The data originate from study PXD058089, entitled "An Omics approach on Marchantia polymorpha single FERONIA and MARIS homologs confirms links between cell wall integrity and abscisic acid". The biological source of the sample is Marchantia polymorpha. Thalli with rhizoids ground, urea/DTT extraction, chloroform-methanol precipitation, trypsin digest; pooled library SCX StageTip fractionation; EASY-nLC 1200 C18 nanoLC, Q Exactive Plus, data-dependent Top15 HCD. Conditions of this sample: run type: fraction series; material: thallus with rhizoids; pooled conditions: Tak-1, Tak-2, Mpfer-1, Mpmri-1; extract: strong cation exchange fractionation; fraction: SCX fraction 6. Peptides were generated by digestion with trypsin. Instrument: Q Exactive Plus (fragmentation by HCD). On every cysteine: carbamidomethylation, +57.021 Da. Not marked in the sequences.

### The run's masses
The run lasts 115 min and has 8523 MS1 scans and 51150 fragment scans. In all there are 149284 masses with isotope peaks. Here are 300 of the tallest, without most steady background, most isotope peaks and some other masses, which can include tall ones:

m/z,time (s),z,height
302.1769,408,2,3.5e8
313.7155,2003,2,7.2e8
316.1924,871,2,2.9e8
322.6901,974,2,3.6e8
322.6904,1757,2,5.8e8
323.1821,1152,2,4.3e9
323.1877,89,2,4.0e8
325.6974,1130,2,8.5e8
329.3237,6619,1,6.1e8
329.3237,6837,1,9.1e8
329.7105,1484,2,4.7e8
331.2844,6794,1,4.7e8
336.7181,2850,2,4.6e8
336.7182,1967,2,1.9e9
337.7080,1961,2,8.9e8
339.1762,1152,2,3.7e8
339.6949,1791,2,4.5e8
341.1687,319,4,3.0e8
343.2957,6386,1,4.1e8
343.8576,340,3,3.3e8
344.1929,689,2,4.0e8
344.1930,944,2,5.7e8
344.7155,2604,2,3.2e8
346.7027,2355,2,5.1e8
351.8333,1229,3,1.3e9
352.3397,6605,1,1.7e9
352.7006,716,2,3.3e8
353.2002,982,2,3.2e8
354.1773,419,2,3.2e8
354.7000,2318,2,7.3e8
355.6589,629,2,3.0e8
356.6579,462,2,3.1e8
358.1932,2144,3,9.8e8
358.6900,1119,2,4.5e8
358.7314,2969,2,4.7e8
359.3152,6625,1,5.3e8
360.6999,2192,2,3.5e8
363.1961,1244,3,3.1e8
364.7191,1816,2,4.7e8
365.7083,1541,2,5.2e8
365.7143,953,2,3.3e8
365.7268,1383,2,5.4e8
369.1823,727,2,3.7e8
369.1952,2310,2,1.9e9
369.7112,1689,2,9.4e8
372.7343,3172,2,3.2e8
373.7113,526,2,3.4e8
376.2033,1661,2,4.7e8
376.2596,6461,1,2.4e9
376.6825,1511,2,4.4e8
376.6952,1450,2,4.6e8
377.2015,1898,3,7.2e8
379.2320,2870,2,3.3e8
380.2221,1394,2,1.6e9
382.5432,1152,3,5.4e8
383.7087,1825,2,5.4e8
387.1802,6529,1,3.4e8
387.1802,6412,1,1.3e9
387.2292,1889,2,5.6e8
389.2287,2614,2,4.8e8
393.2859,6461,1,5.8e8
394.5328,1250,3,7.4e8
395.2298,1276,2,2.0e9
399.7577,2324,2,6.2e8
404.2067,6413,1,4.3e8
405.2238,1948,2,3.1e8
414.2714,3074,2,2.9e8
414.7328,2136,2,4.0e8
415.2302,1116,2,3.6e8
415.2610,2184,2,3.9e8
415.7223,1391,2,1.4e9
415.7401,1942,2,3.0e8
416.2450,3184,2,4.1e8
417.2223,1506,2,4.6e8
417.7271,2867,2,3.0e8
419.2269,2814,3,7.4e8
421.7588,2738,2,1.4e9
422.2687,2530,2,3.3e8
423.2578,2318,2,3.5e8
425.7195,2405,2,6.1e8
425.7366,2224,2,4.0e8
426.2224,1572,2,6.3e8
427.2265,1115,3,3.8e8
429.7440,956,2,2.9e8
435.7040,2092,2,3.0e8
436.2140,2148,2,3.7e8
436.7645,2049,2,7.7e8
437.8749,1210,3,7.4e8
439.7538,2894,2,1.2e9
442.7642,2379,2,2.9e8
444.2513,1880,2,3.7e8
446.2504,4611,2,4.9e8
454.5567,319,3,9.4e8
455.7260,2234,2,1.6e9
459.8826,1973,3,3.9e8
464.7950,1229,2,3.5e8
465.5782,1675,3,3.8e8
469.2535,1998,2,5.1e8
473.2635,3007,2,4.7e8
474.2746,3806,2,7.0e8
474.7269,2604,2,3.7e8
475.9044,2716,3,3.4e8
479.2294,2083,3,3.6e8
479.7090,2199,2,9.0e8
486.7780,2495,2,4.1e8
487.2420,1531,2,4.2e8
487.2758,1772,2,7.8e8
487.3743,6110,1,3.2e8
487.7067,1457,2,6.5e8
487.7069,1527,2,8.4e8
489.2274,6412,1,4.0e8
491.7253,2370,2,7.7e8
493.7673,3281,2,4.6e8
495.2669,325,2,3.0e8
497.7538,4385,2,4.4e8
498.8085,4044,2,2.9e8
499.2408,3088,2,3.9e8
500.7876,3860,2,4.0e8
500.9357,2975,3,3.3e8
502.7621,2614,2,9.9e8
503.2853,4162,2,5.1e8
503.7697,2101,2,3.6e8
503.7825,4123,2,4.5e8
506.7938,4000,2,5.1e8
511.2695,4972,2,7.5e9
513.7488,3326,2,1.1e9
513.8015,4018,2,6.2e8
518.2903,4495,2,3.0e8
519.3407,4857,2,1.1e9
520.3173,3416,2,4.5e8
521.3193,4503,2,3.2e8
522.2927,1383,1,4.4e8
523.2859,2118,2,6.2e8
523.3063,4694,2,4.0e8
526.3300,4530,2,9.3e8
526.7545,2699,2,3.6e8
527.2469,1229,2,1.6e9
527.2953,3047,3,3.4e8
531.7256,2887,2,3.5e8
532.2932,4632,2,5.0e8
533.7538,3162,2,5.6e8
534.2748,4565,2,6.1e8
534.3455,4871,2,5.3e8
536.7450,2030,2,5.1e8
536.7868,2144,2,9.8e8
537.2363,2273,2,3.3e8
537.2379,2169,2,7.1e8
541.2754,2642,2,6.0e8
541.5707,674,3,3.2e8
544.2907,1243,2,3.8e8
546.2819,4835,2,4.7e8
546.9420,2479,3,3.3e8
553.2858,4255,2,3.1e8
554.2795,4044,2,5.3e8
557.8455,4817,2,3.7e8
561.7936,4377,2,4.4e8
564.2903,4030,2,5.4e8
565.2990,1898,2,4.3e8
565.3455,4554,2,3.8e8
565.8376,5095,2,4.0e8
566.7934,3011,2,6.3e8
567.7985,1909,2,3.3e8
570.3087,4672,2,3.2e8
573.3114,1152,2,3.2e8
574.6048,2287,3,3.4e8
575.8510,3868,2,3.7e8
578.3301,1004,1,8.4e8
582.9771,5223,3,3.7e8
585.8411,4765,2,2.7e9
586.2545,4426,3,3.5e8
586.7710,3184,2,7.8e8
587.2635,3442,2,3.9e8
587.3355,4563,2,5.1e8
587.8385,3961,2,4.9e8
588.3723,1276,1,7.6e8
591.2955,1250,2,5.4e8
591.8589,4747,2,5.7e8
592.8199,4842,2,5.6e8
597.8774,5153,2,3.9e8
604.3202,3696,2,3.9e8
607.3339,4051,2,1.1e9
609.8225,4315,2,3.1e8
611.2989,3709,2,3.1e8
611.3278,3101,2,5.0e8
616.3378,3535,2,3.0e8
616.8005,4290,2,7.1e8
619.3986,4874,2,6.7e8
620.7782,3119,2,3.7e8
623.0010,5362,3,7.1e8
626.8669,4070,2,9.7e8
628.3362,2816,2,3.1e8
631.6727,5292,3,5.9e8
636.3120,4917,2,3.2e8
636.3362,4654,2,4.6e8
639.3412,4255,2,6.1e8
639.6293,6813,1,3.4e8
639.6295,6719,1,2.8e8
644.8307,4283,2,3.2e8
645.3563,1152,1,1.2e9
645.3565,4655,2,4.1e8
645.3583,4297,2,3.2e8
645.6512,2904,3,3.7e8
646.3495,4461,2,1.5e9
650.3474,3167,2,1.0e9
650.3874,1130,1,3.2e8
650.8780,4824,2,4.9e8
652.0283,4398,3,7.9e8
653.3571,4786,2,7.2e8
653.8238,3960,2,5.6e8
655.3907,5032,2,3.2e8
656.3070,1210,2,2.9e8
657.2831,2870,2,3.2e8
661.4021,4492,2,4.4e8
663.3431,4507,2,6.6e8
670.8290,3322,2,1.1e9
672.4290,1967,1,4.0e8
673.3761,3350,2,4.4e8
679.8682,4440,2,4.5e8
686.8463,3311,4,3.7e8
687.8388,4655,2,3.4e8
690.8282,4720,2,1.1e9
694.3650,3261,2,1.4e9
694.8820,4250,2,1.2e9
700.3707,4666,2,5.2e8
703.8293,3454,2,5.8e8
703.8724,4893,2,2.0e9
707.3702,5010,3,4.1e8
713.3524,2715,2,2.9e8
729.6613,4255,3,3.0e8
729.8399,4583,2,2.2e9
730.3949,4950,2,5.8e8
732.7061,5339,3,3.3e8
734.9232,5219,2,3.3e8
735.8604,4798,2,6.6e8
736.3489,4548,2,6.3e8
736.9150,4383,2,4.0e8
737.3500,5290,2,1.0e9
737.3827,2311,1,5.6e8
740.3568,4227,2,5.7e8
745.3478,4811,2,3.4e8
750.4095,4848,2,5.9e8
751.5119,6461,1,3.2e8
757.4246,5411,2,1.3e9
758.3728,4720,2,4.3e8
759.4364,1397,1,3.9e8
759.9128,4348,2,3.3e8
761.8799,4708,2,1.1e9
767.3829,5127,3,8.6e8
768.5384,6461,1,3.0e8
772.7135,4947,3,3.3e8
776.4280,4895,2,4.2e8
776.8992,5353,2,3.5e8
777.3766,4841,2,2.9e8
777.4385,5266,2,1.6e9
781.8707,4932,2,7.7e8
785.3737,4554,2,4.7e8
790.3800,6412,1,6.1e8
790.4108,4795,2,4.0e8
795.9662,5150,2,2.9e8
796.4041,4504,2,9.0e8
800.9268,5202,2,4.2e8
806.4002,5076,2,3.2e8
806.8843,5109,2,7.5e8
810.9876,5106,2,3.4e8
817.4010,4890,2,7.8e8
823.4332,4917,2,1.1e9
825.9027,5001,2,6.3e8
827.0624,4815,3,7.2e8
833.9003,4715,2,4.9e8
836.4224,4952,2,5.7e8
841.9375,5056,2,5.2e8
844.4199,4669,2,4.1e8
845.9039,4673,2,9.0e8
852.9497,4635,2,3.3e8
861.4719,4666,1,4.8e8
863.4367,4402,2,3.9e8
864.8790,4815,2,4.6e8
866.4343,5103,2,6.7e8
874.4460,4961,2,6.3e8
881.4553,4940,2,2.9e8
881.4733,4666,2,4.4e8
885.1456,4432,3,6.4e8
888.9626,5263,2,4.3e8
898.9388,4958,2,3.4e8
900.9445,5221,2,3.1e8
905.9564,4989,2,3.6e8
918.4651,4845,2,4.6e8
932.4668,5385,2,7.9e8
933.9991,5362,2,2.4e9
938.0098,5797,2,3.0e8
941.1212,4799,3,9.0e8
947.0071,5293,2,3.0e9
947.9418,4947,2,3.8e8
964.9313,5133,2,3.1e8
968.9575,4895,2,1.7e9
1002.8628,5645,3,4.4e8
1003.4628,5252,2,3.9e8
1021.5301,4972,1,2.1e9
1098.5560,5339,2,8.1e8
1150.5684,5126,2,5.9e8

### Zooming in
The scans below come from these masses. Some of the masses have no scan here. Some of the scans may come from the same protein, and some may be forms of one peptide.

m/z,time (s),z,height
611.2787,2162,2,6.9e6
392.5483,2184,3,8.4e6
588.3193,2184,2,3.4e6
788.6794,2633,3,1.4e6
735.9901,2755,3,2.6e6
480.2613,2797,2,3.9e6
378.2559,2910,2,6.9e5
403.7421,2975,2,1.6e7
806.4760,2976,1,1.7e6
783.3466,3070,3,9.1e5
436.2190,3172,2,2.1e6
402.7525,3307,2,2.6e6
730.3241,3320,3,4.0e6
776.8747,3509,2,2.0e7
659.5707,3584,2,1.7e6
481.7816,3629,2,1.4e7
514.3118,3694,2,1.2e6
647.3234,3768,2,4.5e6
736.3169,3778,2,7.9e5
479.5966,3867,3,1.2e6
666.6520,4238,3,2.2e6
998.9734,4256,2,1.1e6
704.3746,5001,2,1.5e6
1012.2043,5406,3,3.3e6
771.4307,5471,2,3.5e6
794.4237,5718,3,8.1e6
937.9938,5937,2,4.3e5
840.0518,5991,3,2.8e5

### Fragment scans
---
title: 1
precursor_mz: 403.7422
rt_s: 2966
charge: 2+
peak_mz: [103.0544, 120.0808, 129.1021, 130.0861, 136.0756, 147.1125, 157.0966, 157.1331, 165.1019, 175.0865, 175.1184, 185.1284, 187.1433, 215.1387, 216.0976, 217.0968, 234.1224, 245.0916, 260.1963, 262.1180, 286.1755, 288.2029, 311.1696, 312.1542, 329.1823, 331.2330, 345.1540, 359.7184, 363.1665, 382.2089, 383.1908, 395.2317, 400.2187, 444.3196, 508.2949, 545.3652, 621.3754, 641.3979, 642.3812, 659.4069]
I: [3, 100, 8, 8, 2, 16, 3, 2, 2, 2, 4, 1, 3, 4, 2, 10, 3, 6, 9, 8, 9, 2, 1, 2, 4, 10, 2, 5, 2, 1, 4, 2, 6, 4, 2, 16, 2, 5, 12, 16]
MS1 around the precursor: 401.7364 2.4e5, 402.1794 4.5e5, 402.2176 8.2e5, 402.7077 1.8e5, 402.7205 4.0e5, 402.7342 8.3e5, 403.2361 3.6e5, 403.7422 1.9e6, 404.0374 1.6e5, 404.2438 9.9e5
Suggested sequence: FNTLAIK, probability 99%
Labelled peaks: 147.11 = y1 +K | 260.20 = y2 +I | 331.23 = y3 +A | 444.32 = y4 +L | 545.37 = y5 +T | 659.41 = y6 +N | 262.12 = b2 +FN | 363.17 = b3 +T | 129.10 = y1-H2O | 130.09 = y1-NH3 | 641.40 = y6-H2O | 642.38 = y6-NH3 | 245.09 = b2-NH3 | 345.15 = b3-H2O | 234.12 = a2 | 395.23 = parent-NH3++ | 157.13 = int. LA-CO | 185.13 = int. LA | 187.14 = int. TL-CO | 215.14 = int. TL | 216.10 = int. NT | 286.18 = int. TLA | 311.17 = int. NTL-H2O | 329.18 = int. NTL | 400.22 = int. NTLA | 120.08 = F immonium

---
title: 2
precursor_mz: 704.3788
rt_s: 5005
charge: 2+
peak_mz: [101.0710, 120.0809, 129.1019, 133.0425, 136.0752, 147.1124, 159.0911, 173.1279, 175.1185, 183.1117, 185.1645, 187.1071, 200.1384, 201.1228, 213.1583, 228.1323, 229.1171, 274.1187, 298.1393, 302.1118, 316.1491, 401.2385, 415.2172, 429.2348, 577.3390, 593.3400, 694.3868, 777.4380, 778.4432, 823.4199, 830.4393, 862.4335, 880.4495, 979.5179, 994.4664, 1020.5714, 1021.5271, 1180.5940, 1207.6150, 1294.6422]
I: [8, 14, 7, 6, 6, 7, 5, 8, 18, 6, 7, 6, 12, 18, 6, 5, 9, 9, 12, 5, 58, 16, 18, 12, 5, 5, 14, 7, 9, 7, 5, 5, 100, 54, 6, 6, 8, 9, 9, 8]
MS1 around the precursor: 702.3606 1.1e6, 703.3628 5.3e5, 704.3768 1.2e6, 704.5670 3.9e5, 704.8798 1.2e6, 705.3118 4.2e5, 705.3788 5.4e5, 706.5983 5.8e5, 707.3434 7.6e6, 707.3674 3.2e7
Suggested sequence: ISDLVGETFSAIR, probability 99%
Labelled peaks: 175.12 = y1 +R | 593.34 = y5 | 694.39 = y6 +T | 880.45 = y8 +GE | 979.52 = y9 +V | 201.12 = b2 +IS | 316.15 = b3 +D | 429.23 = b4 +L | 862.43 = y8-H2O | 183.11 = b2-H2O | 298.14 = b3-H2O | 173.13 = a2 | 401.24 = a4 | 185.16 = int. LV-CO | 213.16 = int. LV | 229.12 = int. DL | 415.22 = int. SDLV | 120.08 = F immonium

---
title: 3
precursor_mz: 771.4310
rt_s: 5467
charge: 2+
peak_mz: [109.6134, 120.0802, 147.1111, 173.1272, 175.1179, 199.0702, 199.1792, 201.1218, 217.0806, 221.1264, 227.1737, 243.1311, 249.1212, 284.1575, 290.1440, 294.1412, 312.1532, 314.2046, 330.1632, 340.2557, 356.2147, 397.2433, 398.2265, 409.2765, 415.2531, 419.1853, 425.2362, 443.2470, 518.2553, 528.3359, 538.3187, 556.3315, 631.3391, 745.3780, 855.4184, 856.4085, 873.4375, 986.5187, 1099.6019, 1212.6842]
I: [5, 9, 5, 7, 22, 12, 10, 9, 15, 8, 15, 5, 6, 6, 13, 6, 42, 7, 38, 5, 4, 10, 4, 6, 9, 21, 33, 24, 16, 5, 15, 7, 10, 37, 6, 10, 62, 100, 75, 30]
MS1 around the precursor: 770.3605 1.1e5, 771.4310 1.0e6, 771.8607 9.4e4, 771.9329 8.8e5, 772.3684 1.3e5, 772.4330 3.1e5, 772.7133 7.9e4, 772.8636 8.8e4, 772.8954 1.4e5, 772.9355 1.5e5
Suggested sequence: ESILLLQNLVEDR, probability 99%
Labelled peaks: 175.12 = y1 +R | 290.14 = y2 +D | 419.19 = y3 +E | 518.26 = y4 +V | 631.34 = y5 +L | 745.38 = y6 +N | 873.44 = y7 +Q | 986.52 = y8 +L | 1099.60 = y9 +L | 1212.68 = y10 +L | 217.08 = b2 +ES | 330.16 = b3 +I | 443.25 = b4 +L | 556.33 = b5 +L | 855.42 = y7-H2O | 856.41 = y7-NH3 | 199.07 = b2-H2O | 312.15 = b3-H2O | 425.24 = b4-H2O | 538.32 = b5-H2O | 415.25 = a4 | 528.34 = a5 | 173.13 = int. SI-CO | 199.18 = int. IL-CO | 201.12 = int. SI | 227.17 = int. IL | 314.20 = int. SIL | 340.26 = int. ILL

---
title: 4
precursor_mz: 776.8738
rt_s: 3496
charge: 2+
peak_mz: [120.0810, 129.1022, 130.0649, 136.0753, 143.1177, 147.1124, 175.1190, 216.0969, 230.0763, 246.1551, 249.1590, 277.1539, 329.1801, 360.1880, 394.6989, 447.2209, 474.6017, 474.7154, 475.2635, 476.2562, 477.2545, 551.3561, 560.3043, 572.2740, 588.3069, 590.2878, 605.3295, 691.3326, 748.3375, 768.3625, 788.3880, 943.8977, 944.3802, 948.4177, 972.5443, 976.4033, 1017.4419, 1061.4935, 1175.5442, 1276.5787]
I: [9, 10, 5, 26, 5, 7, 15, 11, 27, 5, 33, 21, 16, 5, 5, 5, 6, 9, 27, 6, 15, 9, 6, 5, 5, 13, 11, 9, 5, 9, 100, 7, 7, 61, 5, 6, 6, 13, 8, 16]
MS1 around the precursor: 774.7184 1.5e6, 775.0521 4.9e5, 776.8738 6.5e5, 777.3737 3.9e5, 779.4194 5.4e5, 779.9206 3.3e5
Suggested sequence: not identified

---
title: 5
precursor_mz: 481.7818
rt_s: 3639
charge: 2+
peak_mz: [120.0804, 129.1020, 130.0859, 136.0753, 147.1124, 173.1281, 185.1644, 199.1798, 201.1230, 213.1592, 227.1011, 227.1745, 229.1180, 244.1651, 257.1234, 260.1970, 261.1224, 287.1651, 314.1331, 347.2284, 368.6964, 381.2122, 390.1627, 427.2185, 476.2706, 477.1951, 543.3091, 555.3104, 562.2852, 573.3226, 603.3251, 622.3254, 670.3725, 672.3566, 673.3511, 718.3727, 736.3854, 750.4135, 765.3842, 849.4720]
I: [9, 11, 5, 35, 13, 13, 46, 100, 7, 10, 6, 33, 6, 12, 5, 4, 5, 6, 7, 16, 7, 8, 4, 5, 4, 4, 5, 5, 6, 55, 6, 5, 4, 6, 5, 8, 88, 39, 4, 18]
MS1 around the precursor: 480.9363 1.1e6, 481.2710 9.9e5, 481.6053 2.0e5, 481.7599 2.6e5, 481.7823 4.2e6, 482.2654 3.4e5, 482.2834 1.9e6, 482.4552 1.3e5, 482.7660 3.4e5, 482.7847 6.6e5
Suggested sequence: LIYPESLK, probability 99%
Labelled peaks: 147.11 = y1 +K | 260.20 = y2 +L | 347.23 = y3 +S | 476.27 = y4 +E | 573.32 = y5 +P | 287.17 = y5++ | 736.39 = y6 +Y | 368.70 = y6++ | 849.47 = y7 +I | 227.17 = b2 +LI | 129.10 = y1-H2O | 130.09 = y1-NH3 | 555.31 = y5-H2O | 718.37 = y6-H2O | 199.18 = a2 | 173.13 = int. SL-CO | 201.12 = int. SL | 227.10 = int. PE | 261.12 = int. YP | 314.13 = int. PES | 390.16 = int. YPE | 427.22 = int. PESL | 477.20 = int. YPES | 136.08 = Y immonium

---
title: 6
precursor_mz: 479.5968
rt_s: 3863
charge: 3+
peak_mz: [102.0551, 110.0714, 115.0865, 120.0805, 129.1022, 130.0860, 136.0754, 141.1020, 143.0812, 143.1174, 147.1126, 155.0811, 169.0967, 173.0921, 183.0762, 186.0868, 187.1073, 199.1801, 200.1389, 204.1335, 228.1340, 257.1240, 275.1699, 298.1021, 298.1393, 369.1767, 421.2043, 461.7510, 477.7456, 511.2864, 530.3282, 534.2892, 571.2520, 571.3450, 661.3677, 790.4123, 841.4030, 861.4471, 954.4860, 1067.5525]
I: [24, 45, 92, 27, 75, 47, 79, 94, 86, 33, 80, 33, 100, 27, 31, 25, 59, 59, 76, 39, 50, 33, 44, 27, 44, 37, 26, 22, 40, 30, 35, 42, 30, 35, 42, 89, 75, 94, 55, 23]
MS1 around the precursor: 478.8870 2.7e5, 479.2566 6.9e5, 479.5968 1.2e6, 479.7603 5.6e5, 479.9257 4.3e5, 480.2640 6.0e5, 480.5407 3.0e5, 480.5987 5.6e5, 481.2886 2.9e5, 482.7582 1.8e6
Suggested sequence: AANLLIDEHDVVK, probability 99%
Labelled peaks: 147.11 = y1 +K | 841.40 = y7 | 421.20 = y7++ | 954.49 = y8 +I | 477.75 = y8++ | 534.29 = y9++ +L | 143.08 = b2 +AA | 257.12 = b3 +N | 129.10 = y1-H2O | 130.09 = y1-NH3 | 115.09 = a2 | 102.06 = E immonium | 110.07 = H immonium

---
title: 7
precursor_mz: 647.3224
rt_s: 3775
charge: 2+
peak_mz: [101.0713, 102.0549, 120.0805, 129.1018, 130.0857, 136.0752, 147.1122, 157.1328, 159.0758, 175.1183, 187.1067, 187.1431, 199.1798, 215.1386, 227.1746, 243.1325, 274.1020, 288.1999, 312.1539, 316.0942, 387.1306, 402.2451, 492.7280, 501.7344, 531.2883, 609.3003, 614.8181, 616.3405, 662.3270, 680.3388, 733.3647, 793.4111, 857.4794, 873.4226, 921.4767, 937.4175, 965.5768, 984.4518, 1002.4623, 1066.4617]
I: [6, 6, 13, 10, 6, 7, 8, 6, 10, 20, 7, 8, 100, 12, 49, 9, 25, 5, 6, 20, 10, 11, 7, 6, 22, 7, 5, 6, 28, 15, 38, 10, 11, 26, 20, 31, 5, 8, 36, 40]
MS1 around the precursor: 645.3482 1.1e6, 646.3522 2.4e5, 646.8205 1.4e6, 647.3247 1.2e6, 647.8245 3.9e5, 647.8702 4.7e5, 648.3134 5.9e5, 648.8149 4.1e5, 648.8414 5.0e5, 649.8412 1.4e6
Suggested sequence: SADVGAIASLM[+15.9949]SR, probability 90%
Labelled peaks: 175.12 = y1 +R | 609.30 = y5 | 680.34 = y6 +A | 921.48 = y9 +GAI | 159.08 = b2 +SA | 274.10 = b3 +D | 616.34 = y6-CH4SO | 662.33 = y6-H2O | 857.48 = y9-CH4SO
Probably co-isolated: LLEGM[+15.9949]AMENLR, charge 2, m/z 646.82; its peaks: 227.17 = b2 | 288.20 = y2 | 402.25 = y3 | 531.29 = y4 | 733.36 = y6 | 937.42 = y8 | 1066.46 = y9

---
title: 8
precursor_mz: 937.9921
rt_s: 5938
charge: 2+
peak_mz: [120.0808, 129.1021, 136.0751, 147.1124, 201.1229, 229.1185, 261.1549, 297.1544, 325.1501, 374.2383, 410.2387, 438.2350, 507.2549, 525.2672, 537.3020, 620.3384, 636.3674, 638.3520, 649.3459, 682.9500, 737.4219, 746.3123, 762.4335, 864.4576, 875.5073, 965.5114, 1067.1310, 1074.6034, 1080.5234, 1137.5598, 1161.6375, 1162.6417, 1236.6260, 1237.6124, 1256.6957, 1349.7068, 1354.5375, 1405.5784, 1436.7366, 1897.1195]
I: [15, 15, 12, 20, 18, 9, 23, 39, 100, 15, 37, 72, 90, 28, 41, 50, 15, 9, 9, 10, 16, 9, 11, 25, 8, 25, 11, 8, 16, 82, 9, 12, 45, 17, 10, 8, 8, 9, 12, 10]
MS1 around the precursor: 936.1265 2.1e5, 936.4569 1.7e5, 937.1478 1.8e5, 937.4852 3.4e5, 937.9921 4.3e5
Suggested sequence: no peptide assigned

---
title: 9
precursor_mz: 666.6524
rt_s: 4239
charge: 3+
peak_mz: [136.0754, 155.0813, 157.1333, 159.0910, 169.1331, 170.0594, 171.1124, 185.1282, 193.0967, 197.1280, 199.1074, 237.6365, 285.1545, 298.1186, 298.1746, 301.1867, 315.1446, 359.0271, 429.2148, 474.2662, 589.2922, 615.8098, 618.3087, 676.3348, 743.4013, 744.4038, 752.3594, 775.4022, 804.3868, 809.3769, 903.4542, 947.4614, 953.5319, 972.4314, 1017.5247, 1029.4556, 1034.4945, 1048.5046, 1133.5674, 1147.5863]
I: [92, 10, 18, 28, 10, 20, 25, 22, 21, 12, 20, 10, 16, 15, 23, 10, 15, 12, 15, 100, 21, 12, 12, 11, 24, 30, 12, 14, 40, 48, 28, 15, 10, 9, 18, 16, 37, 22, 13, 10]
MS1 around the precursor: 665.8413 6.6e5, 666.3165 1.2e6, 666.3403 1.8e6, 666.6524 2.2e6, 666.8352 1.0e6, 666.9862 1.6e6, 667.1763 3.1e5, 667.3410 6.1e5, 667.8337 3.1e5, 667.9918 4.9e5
Suggested sequence: LGNYGPPPTAGYGYDPTTR picked at isotope +1, probability 90%
Labelled peaks: 474.27 = y4 | 237.64 = y4++ | 589.29 = y5 +D | 752.36 = y6 +Y | 809.38 = y7 +G | 972.43 = y8 +Y | 1029.46 = y9 +G | 171.11 = b2 +LG | 285.15 = b3 +N | 136.08 = Y immonium

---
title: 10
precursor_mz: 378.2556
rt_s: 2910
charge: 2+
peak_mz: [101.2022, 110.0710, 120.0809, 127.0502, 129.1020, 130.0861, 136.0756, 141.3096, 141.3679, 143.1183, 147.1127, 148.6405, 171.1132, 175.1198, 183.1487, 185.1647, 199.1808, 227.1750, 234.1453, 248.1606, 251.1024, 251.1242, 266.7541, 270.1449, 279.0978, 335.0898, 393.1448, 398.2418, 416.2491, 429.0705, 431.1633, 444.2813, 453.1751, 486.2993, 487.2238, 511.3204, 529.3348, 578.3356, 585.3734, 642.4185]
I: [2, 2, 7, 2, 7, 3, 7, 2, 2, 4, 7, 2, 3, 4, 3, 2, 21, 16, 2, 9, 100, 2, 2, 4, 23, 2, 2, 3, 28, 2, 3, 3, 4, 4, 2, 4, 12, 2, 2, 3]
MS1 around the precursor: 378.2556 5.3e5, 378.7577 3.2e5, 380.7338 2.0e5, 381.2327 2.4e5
Suggested sequence: LLIPATK, probability 95%
Labelled peaks: 147.11 = y1 +K | 248.16 = y2 +T | 416.25 = y4 +PA | 529.33 = y5 +I | 642.42 = y6 +L | 227.18 = b2 +LL | 129.10 = y1-H2O | 130.09 = y1-NH3 | 398.24 = y4-H2O | 511.32 = y5-H2O | 199.18 = a2 | 270.14 = int. PAT

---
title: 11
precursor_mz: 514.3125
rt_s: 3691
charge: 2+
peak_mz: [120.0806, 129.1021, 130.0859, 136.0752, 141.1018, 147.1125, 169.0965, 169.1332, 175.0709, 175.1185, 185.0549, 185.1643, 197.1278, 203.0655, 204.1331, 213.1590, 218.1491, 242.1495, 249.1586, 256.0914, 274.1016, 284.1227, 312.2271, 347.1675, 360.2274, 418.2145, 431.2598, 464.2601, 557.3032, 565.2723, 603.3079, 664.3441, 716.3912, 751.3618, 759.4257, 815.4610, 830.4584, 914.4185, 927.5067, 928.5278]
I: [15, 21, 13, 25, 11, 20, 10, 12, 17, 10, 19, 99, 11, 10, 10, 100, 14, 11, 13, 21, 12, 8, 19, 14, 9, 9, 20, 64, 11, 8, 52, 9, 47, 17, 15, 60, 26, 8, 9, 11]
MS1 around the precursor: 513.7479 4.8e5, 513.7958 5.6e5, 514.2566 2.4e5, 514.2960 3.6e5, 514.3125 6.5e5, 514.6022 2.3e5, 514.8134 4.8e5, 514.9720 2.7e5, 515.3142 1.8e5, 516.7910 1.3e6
Suggested sequence: VLVLGDAGVGK, probability 99%
Labelled peaks: 147.11 = y1 +K | 204.13 = y2 +G | 431.26 = y5 +AGV | 603.31 = y7 +GD | 716.39 = y8 +L | 815.46 = y9 +V | 213.16 = b2 +VL | 312.23 = b3 +V | 129.10 = y1-H2O | 130.09 = y1-NH3 | 185.16 = a2

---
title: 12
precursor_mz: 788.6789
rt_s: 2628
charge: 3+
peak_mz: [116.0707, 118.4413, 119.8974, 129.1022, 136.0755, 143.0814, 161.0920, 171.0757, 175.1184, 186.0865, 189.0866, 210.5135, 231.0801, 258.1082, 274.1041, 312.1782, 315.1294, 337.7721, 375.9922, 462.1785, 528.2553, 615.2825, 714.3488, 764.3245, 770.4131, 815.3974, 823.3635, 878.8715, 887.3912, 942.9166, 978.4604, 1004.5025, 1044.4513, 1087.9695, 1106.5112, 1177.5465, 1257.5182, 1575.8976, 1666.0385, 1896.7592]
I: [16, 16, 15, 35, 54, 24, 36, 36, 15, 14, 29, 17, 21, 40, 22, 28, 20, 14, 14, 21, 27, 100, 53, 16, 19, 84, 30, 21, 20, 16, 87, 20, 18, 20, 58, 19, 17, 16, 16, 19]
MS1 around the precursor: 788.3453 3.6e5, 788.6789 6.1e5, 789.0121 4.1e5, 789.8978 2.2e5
Suggested sequence: STSGEQQGYM[+15.9949]TAQYTVSSEHR picked at isotope +1, probability 99%
Labelled peaks: 175.12 = y1 +R | 312.18 = y2 +H | 528.26 = y4 +SE | 615.28 = y5 +S | 714.35 = y6 +V | 815.40 = y7 +T | 978.46 = y8 +Y | 1106.51 = y9 +Q | 1177.55 = y10 +A | 823.36 = y14++ | 887.39 = y15++ +Q | 1044.45 = y18++ +GEQ | 1087.97 = y19++ +S | 189.09 = b2 +ST | 462.18 = b5 +SGE | 878.87 = y15-NH3++ | 942.92 = y16-NH3++ | 171.08 = b2-H2O | 258.11 = b3-H2O | 315.13 = b4-H2O | 161.09 = a2 | 186.09 = int. QG | 274.10 = int. SGE | 136.08 = Y immonium

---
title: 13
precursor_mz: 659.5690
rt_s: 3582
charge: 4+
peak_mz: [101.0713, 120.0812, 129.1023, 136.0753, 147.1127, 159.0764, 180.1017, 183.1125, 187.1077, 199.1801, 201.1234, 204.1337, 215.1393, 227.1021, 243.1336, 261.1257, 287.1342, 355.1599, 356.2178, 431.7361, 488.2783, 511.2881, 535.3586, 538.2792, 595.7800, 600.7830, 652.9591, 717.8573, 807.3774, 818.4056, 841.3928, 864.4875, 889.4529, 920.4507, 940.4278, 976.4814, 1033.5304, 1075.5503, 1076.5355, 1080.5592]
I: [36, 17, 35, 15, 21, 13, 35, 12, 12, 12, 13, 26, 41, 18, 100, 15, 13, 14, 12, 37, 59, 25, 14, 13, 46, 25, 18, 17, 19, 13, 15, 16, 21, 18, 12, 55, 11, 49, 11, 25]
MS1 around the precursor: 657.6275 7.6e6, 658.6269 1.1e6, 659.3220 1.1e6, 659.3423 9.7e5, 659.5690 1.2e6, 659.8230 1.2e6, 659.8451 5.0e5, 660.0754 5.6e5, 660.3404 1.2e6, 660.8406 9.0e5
Suggested sequence: IM[+15.9949]NDEAPKGEVPEQSEDDVFLKK picked at isotope +1, probability 80% / IM[+15.9949]N[+0.9840]DEAPKGEVPEQSEDDVFLKK, probability 10%
Labelled peaks, assuming the first: 147.11 = y1 +K | 535.36 = y4 +FLK | 864.49 = y7 +DDV | 1080.56 = y9 +SE | 717.86 = y12++ +PEQ | 261.13 = b2 +IM[+15.9949] | 600.78 = b11++ | 129.10 = y1-H2O | 355.16 = int. PEQ | 511.29 = int. PKGEV | 101.07 = Q immonium | 120.08 = F immonium

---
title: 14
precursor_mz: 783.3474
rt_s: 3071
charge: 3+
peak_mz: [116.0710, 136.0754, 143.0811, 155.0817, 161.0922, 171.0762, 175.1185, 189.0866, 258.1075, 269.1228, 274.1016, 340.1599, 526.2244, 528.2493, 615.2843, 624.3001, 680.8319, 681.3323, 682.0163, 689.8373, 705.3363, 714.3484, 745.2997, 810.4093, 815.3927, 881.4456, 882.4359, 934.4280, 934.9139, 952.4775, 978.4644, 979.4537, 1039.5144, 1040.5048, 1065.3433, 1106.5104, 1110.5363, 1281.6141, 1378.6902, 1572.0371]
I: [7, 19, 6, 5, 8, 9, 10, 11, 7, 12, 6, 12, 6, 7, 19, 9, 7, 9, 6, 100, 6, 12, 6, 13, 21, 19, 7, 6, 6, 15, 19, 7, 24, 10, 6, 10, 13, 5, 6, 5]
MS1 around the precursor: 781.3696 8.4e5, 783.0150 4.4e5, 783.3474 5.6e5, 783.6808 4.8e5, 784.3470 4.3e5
Suggested sequence: STSGEQQGYMTAQYTVSSEHR picked at isotope +1, probability 90%
Labelled peaks: 175.12 = y1 +R | 528.25 = y4 +SEH | 615.28 = y5 +S | 714.35 = y6 +V | 815.39 = y7 +T | 978.46 = y8 +Y | 1106.51 = y9 +Q | 705.34 = y12++ +MTA | 189.09 = b2 +ST | 934.43 = y16-H2O++ | 934.91 = y16-NH3++ | 171.08 = b2-H2O | 258.11 = b3-H2O | 161.09 = a2 | 274.10 = int. SGE | 136.08 = Y immonium

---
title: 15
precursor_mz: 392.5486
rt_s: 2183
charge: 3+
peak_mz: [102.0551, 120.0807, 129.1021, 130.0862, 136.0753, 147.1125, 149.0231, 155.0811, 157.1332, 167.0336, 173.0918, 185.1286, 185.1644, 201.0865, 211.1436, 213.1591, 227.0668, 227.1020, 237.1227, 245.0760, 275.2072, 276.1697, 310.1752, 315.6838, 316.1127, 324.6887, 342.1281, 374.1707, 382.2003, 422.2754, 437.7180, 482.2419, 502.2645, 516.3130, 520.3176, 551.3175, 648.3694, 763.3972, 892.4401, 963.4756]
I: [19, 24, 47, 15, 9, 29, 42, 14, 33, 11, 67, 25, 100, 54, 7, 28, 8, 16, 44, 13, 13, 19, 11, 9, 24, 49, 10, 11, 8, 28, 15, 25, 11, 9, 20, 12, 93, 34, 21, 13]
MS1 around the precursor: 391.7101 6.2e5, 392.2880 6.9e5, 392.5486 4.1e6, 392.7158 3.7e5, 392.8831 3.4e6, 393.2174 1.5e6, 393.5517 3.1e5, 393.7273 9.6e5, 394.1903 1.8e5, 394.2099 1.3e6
Suggested sequence: VLAEDPEFKK, probability 99%
Labelled peaks: 147.11 = y1 +K | 275.21 = y2 +K | 422.28 = y3 +F | 551.32 = y4 +E | 648.37 = y5 +P | 324.69 = y5++ | 763.40 = y6 +D | 382.20 = y6++ | 892.44 = y7 +E | 963.48 = y8 +A | 482.24 = y8++ | 213.16 = b2 +VL | 129.10 = y1-H2O | 130.09 = y1-NH3 | 315.68 = y5-H2O++ | 437.72 = y7-H2O++ | 185.16 = a2 | 157.13 = int. LA-CO | 173.09 = int. AE-CO | 185.13 = int. LA | 201.09 = int. AE | 227.07 = int. ED-H2O | 227.10 = int. PE | 245.08 = int. ED | 276.17 = int. FK | 316.11 = int. AED | 342.13 = int. EDP | 374.17 = int. PEF | 502.26 = int. PEFK | 102.06 = E immonium | 120.08 = F immonium

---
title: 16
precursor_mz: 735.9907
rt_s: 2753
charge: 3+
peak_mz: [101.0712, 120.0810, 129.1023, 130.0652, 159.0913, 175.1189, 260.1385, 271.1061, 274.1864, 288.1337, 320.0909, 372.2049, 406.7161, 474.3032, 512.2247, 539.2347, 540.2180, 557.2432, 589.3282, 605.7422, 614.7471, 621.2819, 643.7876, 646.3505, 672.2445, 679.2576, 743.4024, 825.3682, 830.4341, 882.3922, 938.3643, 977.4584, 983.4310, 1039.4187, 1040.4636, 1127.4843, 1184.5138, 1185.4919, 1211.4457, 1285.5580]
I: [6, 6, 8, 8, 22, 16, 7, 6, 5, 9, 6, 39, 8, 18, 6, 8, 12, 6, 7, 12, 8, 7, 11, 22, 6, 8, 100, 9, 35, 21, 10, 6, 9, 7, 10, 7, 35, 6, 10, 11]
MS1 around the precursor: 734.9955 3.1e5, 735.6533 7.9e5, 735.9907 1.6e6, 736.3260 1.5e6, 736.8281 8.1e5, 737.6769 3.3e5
Suggested sequence: QSFGHPDGETGDM[+15.9949]SPGDTVVR picked at isotope +1, probability 90%
Labelled peaks: 175.12 = y1 +R | 274.19 = y2 +V | 474.30 = y4 +TV | 589.33 = y5 +D | 646.35 = y6 +G | 743.40 = y7 +P | 372.20 = y7++ | 830.43 = y8 +S | 557.24 = b5 | 614.75 = b12++ | 406.72 = y8-H2O++ | 539.23 = b5-H2O | 540.22 = b5-NH3 | 938.36 = b9-NH3 | 1211.45 = b12-NH3 | 605.74 = b12-H2O++ | 679.26 = b13-H2O++ | 101.07 = a1 | 320.09 = int. GDM[+15.9949] | 120.08 = F immonium

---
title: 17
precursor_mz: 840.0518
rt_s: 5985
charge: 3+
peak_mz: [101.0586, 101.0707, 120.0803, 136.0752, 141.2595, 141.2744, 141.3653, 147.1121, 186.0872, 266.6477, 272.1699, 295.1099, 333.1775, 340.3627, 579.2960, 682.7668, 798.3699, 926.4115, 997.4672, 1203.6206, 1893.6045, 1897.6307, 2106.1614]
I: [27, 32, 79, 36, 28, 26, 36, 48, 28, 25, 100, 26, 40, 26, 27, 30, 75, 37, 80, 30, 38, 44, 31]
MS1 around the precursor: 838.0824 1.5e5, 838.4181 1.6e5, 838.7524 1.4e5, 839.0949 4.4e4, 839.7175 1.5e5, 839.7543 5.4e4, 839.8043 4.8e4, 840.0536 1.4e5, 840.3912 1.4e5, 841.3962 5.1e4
Suggested sequence: unknown

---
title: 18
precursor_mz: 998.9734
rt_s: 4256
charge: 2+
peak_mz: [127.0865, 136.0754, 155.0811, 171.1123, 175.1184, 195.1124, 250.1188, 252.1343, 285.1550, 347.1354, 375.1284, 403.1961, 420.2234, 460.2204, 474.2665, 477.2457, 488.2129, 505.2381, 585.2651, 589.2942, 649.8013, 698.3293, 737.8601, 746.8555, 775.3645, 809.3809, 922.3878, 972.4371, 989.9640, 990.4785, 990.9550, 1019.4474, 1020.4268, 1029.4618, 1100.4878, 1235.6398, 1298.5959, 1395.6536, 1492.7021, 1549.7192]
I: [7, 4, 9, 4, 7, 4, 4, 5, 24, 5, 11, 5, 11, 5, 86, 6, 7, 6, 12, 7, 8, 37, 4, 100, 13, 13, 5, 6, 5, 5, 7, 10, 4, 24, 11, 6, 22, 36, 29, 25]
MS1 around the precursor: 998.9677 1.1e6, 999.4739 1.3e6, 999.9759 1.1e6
Suggested sequence: LGNYGPPPTAGYGYDPTTR, probability 99%
Labelled peaks: 175.12 = y1 +R | 474.27 = y4 +PTT | 589.29 = y5 +D | 809.38 = y7 +GY | 972.44 = y8 +Y | 1029.46 = y9 +G | 1100.49 = y10 +A | 1298.60 = y12 +PT | 649.80 = y12++ | 1395.65 = y13 +P | 698.33 = y13++ | 1492.70 = y14 +P | 746.86 = y14++ | 1549.72 = y15 +G | 775.36 = y15++ | 171.11 = b2 +LG | 285.16 = b3 +N | 505.24 = b5 +YG | 488.21 = b5-NH3 | 585.27 = b6-NH3 | 477.25 = a5 | 989.96 = parent-H2O++ | 127.09 = int. GP-CO | 155.08 = int. GP | 195.11 = int. PP | 252.13 = int. GPP | 136.08 = Y immonium

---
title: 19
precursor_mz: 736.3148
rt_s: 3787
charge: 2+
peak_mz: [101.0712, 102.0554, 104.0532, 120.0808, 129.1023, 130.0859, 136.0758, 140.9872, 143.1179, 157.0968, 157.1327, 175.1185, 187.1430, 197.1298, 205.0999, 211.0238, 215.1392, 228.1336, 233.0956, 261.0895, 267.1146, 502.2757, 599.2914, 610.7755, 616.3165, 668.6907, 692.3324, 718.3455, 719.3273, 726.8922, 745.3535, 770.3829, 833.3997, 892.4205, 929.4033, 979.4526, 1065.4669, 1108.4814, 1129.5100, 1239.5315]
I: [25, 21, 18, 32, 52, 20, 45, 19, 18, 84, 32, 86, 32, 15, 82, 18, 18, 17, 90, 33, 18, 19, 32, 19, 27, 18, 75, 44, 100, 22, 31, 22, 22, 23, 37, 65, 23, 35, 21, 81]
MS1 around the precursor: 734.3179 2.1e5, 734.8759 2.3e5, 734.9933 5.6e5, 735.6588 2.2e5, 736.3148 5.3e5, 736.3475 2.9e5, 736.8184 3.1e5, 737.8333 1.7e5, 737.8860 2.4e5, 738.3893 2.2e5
Suggested sequence: TMMESFENNVNR, probability 90%
Labelled peaks: 175.12 = y1 +R | 502.28 = y4 +NVN | 616.32 = y5 +N | 745.35 = y6 +E | 892.42 = y7 +F | 979.45 = y8 +S | 1108.48 = y9 +E | 1239.53 = y10 +M | 233.10 = b2 +TM | 599.29 = y5-NH3 | 205.10 = a2 | 261.09 = int. ME | 102.06 = E immonium | 104.05 = M immonium | 120.08 = F immonium

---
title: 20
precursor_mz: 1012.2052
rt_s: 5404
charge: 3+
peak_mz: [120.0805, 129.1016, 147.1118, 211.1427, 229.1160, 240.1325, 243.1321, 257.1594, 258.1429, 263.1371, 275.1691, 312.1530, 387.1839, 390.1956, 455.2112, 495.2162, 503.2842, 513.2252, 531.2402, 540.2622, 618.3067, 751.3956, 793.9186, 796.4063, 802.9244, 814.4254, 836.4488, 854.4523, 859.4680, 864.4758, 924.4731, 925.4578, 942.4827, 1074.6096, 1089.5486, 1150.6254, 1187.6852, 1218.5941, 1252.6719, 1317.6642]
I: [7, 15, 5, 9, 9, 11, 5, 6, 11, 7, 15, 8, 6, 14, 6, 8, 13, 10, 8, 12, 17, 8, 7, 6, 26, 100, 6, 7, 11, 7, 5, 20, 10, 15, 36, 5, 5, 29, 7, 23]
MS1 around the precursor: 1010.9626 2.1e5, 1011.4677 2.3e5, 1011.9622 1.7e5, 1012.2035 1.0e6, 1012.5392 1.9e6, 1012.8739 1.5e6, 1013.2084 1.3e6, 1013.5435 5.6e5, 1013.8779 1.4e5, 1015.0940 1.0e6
Suggested sequence: GSIEGSPIIKPAPVEEIVEFQPVDLDQK, probability 99%
Labelled peaks: 147.11 = y1 +K | 275.17 = y2 +Q | 390.20 = y3 +D | 503.28 = y4 +L | 618.31 = y5 +D | 814.43 = y7 +PV | 942.48 = y8 +Q | 1089.55 = y9 +F | 1218.59 = y10 +E | 1317.66 = y11 +V | 1252.67 = y22++ | 258.14 = b3 +GSI | 387.18 = b4 +E | 531.24 = b6 +GS | 854.45 = b9 +PII | 1150.63 = b12 +KPA | 802.92 = b16++ | 859.47 = b17++ +I | 129.10 = y1-H2O | 257.16 = y2-H2O | 796.41 = y7-H2O | 924.47 = y8-H2O | 925.46 = y8-NH3 | 240.13 = b3-H2O | 513.23 = b6-H2O | 836.45 = b9-H2O | 793.92 = b16-H2O++ | 211.14 = int. PI | 229.12 = int. VE | 243.13 = int. IE | 312.15 = int. PVD | 455.21 = int. PVEE | 540.26 = int. PVDLD | 120.08 = F immonium

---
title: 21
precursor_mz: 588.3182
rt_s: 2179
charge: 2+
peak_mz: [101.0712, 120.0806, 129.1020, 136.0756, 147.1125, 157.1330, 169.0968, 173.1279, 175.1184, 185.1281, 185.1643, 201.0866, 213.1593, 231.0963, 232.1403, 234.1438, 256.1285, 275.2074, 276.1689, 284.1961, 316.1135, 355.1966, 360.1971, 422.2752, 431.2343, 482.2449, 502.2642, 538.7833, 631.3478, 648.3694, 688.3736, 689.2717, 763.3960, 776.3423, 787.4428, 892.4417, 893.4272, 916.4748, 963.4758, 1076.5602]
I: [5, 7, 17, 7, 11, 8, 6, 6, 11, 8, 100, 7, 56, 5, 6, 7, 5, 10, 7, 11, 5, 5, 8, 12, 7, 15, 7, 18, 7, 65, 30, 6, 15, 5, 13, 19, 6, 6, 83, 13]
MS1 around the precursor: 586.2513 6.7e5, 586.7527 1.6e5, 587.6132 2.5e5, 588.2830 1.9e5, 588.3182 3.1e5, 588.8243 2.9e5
The same neutral mass as scan 15, in a different charge state and at about the same time. Shared peaks include scan 15's y1, y2, y3, y5, y6, y7, y8 and y8++.
Suggested sequence: VLAEDPEFKK, probability 99%
Labelled peaks: 147.11 = y1 +K | 275.21 = y2 +K | 422.28 = y3 +F | 648.37 = y5 +PE | 763.40 = y6 +D | 892.44 = y7 +E | 963.48 = y8 +A | 482.24 = y8++ | 1076.56 = y9 +L | 538.78 = y9++ | 213.16 = b2 +VL | 284.20 = b3 +A | 129.10 = y1-H2O | 631.35 = y5-NH3 | 185.16 = a2 | 157.13 = int. LA-CO | 185.13 = int. LA | 201.09 = int. AE | 276.17 = int. FK | 316.11 = int. AED | 502.26 = int. PEFK | 120.08 = F immonium

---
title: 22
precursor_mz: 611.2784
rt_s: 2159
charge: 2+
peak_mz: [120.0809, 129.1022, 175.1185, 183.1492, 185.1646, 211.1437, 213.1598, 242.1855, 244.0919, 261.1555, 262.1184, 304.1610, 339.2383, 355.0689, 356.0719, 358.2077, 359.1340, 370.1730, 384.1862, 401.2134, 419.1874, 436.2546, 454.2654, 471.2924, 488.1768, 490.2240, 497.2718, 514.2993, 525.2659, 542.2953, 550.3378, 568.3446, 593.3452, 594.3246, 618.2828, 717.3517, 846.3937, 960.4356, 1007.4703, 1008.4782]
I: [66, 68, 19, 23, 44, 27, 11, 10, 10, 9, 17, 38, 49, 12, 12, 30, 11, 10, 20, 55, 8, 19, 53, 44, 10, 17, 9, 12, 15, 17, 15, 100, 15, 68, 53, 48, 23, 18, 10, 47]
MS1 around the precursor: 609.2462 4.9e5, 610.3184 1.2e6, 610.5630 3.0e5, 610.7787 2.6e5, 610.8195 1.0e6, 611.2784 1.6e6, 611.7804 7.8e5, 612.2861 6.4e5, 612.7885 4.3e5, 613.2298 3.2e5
Suggested sequence: GGFNEVQADER, probability 99%
Labelled peaks: 175.12 = y1 +R | 304.16 = y2 +E | 419.19 = y3 +D | 490.22 = y4 +A | 618.28 = y5 +Q | 717.35 = y6 +V | 846.39 = y7 +E | 960.44 = y8 +N | 262.12 = b3 +GGF | 359.13 = b4-NH3 | 488.18 = b5-NH3 | 120.08 = F immonium

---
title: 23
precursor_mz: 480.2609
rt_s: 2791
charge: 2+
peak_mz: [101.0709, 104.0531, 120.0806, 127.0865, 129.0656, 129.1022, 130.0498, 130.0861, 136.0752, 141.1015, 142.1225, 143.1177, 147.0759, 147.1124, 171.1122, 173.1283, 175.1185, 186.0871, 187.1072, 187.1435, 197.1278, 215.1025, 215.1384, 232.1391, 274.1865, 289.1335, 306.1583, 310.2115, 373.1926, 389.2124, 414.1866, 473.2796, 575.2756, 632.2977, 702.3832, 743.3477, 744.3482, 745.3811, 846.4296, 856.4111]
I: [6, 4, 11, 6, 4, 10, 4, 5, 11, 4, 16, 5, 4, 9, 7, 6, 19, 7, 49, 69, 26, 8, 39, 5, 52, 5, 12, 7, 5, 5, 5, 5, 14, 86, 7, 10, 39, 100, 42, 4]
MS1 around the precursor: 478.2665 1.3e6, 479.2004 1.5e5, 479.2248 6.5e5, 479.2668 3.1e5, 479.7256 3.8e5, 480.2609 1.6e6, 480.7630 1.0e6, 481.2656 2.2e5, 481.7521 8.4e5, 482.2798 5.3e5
Suggested sequence: ITLGGEDVR, probability 99%
Labelled peaks: 175.12 = y1 +R | 274.19 = y2 +V | 389.21 = y3 +D | 575.28 = y5 +GE | 632.30 = y6 +G | 745.38 = y7 +L | 373.19 = y7++ | 846.43 = y8 +T | 215.14 = b2 +IT | 197.13 = b2-H2O | 310.21 = b3-H2O | 187.14 = a2 | 143.12 = int. LG-CO | 171.11 = int. LG | 187.11 = int. DV-CO | 215.10 = int. DV

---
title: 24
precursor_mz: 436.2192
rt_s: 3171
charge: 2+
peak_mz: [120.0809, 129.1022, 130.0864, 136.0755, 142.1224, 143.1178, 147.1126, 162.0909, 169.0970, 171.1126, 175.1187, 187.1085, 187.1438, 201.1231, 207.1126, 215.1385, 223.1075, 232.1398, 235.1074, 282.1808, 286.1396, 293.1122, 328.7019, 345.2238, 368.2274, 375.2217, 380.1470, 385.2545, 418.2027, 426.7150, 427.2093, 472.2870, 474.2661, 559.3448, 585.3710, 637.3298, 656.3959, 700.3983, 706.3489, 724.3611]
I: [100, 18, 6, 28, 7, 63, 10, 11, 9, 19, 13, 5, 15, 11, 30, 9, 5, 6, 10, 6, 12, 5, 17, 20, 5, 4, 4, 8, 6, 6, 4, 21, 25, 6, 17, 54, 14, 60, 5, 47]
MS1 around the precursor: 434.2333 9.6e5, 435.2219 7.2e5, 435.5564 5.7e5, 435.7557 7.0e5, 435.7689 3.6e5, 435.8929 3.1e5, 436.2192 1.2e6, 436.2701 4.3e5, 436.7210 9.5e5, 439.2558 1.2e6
Suggested sequence: FSYELGR, probability 99%
Labelled peaks: 175.12 = y1 +R | 232.14 = y2 +G | 345.22 = y3 +L | 474.27 = y4 +E | 637.33 = y5 +Y | 724.36 = y6 +S | 235.11 = b2 +FS | 706.35 = y6-H2O | 207.11 = a2 | 427.21 = parent-H2O++ | 143.12 = int. LG-CO | 171.11 = int. LG | 293.11 = int. YE | 380.15 = int. SYE | 120.08 = F immonium | 136.08 = Y immonium

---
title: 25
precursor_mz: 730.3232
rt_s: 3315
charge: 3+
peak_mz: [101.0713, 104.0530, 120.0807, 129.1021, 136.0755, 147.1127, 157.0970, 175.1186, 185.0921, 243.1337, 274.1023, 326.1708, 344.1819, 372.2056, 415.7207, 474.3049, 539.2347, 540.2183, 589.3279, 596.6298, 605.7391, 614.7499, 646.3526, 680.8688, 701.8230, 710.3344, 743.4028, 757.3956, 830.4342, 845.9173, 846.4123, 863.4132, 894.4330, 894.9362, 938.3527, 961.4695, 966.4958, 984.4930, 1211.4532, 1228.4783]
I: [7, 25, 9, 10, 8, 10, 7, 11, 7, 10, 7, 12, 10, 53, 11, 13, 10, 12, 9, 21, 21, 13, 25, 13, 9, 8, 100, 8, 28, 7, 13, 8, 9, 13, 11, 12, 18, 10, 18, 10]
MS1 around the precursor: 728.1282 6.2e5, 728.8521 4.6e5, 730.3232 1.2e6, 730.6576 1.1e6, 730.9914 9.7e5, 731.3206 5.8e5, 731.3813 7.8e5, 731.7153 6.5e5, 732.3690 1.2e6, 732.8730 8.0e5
Suggested sequence: QSFGHPDGETGDMSPGDTVVR, probability 90%
Labelled peaks: 175.12 = y1 +R | 474.30 = y4 +TVV | 589.33 = y5 +D | 646.35 = y6 +G | 743.40 = y7 +P | 372.21 = y7++ | 830.43 = y8 +S | 415.72 = y8++ | 961.47 = y9 +M | 1228.48 = b12 | 614.75 = b12++ | 701.82 = y14-H2O++ | 539.23 = b5-H2O | 540.22 = b5-NH3 | 938.35 = b9-NH3 | 1211.45 = b12-NH3 | 605.74 = b12-H2O++ | 101.07 = a1 | 157.10 = int. SP-CO | 185.09 = int. SP | 274.10 = int. TGD | 104.05 = M immonium | 120.08 = F immonium

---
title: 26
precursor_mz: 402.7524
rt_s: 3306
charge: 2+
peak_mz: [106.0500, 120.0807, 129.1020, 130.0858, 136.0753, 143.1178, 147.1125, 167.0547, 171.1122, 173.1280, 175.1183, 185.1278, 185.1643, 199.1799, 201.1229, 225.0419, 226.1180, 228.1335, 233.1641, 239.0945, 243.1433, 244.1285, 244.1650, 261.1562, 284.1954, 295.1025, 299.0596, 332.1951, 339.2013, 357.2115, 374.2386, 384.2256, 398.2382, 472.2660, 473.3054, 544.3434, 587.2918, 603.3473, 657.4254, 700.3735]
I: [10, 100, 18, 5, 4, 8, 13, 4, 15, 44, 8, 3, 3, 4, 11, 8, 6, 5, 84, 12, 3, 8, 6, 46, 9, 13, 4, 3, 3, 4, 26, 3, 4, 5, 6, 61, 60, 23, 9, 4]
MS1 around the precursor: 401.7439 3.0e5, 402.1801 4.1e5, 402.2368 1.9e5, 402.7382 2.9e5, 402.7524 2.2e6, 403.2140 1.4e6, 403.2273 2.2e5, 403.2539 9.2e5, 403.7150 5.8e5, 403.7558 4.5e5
Suggested sequence: FIAVLNK, probability 99%
Labelled peaks: 147.11 = y1 +K | 374.24 = y3 +LN | 473.31 = y4 +V | 657.43 = y6 +IA | 261.16 = b2 +FI | 332.20 = b3 +A | 544.34 = b5 +VL | 129.10 = y1-H2O | 130.09 = y1-NH3 | 244.13 = y2-NH3 | 357.21 = y3-NH3 | 243.14 = b2-H2O | 233.16 = a2 | 143.12 = int. AV-CO | 171.11 = int. AV | 185.13 = int. IA | 228.13 = int. LN | 284.20 = int. IAV | 398.24 = int. AVLN | 120.08 = F immonium

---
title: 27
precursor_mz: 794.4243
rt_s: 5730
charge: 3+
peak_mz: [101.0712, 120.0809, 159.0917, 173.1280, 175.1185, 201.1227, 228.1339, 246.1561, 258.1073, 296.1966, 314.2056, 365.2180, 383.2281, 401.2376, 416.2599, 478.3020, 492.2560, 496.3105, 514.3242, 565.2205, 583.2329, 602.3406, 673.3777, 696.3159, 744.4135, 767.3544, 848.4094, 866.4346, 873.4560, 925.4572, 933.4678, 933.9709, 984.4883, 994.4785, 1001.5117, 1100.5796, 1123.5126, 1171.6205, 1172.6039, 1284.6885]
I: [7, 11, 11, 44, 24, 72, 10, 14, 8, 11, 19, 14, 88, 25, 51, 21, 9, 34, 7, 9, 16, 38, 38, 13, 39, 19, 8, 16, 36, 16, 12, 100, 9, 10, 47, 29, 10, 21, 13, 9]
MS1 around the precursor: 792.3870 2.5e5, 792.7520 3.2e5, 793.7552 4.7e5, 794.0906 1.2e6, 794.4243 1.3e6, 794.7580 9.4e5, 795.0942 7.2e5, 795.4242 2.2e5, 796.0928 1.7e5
Suggested sequence: unassigned

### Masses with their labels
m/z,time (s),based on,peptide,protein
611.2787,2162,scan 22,GGFNEVQADER,Uncharacterized protein (A0A176VPJ4)
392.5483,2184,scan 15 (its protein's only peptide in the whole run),VLAEDPEFKK,Plant heme peroxidase family profile domain-containing protein (A0A176VQC6) (rests on one peptide)
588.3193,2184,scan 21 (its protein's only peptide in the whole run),VLAEDPEFKK,Plant heme peroxidase family profile domain-containing protein (A0A176VQC6) (rests on one peptide)
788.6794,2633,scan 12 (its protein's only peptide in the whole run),STSGEQQGYM[+15.9949]TAQYTVSSEHR picked at isotope +1,Uncharacterized protein (A0A176W8E3) (rests on one peptide)
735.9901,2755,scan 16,QSFGHPDGETGDM[+15.9949]SPGDTVVR picked at isotope +1,DNA-directed RNA polymerase subunit (A0A176VLP6)
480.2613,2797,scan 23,ITLGGEDVR,ABC transporter B family member 28 (A0AAF6BUJ3)
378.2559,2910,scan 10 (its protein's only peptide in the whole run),LLIPATK,K Homology domain-containing protein (A0A176WG88) (rests on one peptide)
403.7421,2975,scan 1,FNTLAIK,"30S ribosomal protein S13, chloroplastic (A0AAF6ARH4)"
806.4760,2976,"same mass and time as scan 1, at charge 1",FNTLAIK,"30S ribosomal protein S13, chloroplastic (A0AAF6ARH4)"
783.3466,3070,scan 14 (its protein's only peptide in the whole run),STSGEQQGYMTAQYTVSSEHR picked at isotope +1,Uncharacterized protein (A0A176W8E3) (rests on one peptide)
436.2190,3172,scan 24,FSYELGR,Uncharacterized protein (A0A176VPJ4)
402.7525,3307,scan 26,FIAVLNK,Uncharacterized protein (A0A176VPJ4)
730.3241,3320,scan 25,QSFGHPDGETGDMSPGDTVVR,DNA-directed RNA polymerase subunit (A0A176VLP6)
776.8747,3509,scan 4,no label,-
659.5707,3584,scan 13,IM[+15.9949]NDEAPKGEVPEQSEDDVFLKK picked at isotope +1 (uncertain),DNA-directed RNA polymerase subunit (A0A176VLP6)
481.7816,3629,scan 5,LIYPESLK,Uncharacterized protein (A0A176VPJ4)
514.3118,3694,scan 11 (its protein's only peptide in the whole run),VLVLGDAGVGK,Uncharacterized protein (A0AAF6BV96) (rests on one peptide)
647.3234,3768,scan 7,SADVGAIASLM[+15.9949]SR,Uncharacterized protein (A0A176VPJ4)
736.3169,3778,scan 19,TMMESFENNVNR,DNA-directed RNA polymerase subunit (A0A176VLP6)
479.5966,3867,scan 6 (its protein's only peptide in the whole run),AANLLIDEHDVVK,Protein kinase domain-containing protein (A0AAF6C0B8) (rests on one peptide)
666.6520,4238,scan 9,LGNYGPPPTAGYGYDPTTR picked at isotope +1,Uncharacterized protein (A0A176VPJ4)
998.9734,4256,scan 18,LGNYGPPPTAGYGYDPTTR,Uncharacterized protein (A0A176VPJ4)
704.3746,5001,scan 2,ISDLVGETFSAIR,ABC transporter B family member 28 (A0AAF6BUJ3)
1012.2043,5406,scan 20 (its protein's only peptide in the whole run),GSIEGSPIIKPAPVEEIVEFQPVDLDQK,Uncharacterized protein (A0A176W8E3) (rests on one peptide)
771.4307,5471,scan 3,ESILLLQNLVEDR,Uncharacterized protein (A0A176VPJ4)
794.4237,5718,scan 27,no label,-
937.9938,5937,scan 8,no label,-
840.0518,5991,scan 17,no label,-

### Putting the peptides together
- Scans 2 and 23: 2 peptides of ABC transporter B family member 28 (Mp_6g21450, A0AAF6BUJ3). These scans cover residues 339-351 and 579-587 of its 764 residues.
- Scans 3, 5, 7, 9, 18, 22, 24 and 26: 7 peptides of Uncharacterized protein (AXG93_412s1210, A0A176VPJ4). These scans cover residues 471-489, 890-896, 996-1008, 1051-1058, 1075-1085, 1196-1202 and 1225-1237 of its 1258 residues.
- Scans 12, 14 and 20: 2 peptides of Uncharacterized protein (AXG93_1617s1170, A0A176W8E3). These scans cover residues 180-207 and 1052-1072 of its 1155 residues.
- Scans 13, 16, 19 and 25: 3 peptides of DNA-directed RNA polymerase subunit (AXG93_3833s1200, A0A176VLP6). These scans cover residues 639-659, 762-773 and 1294-1316 of its 1838 residues.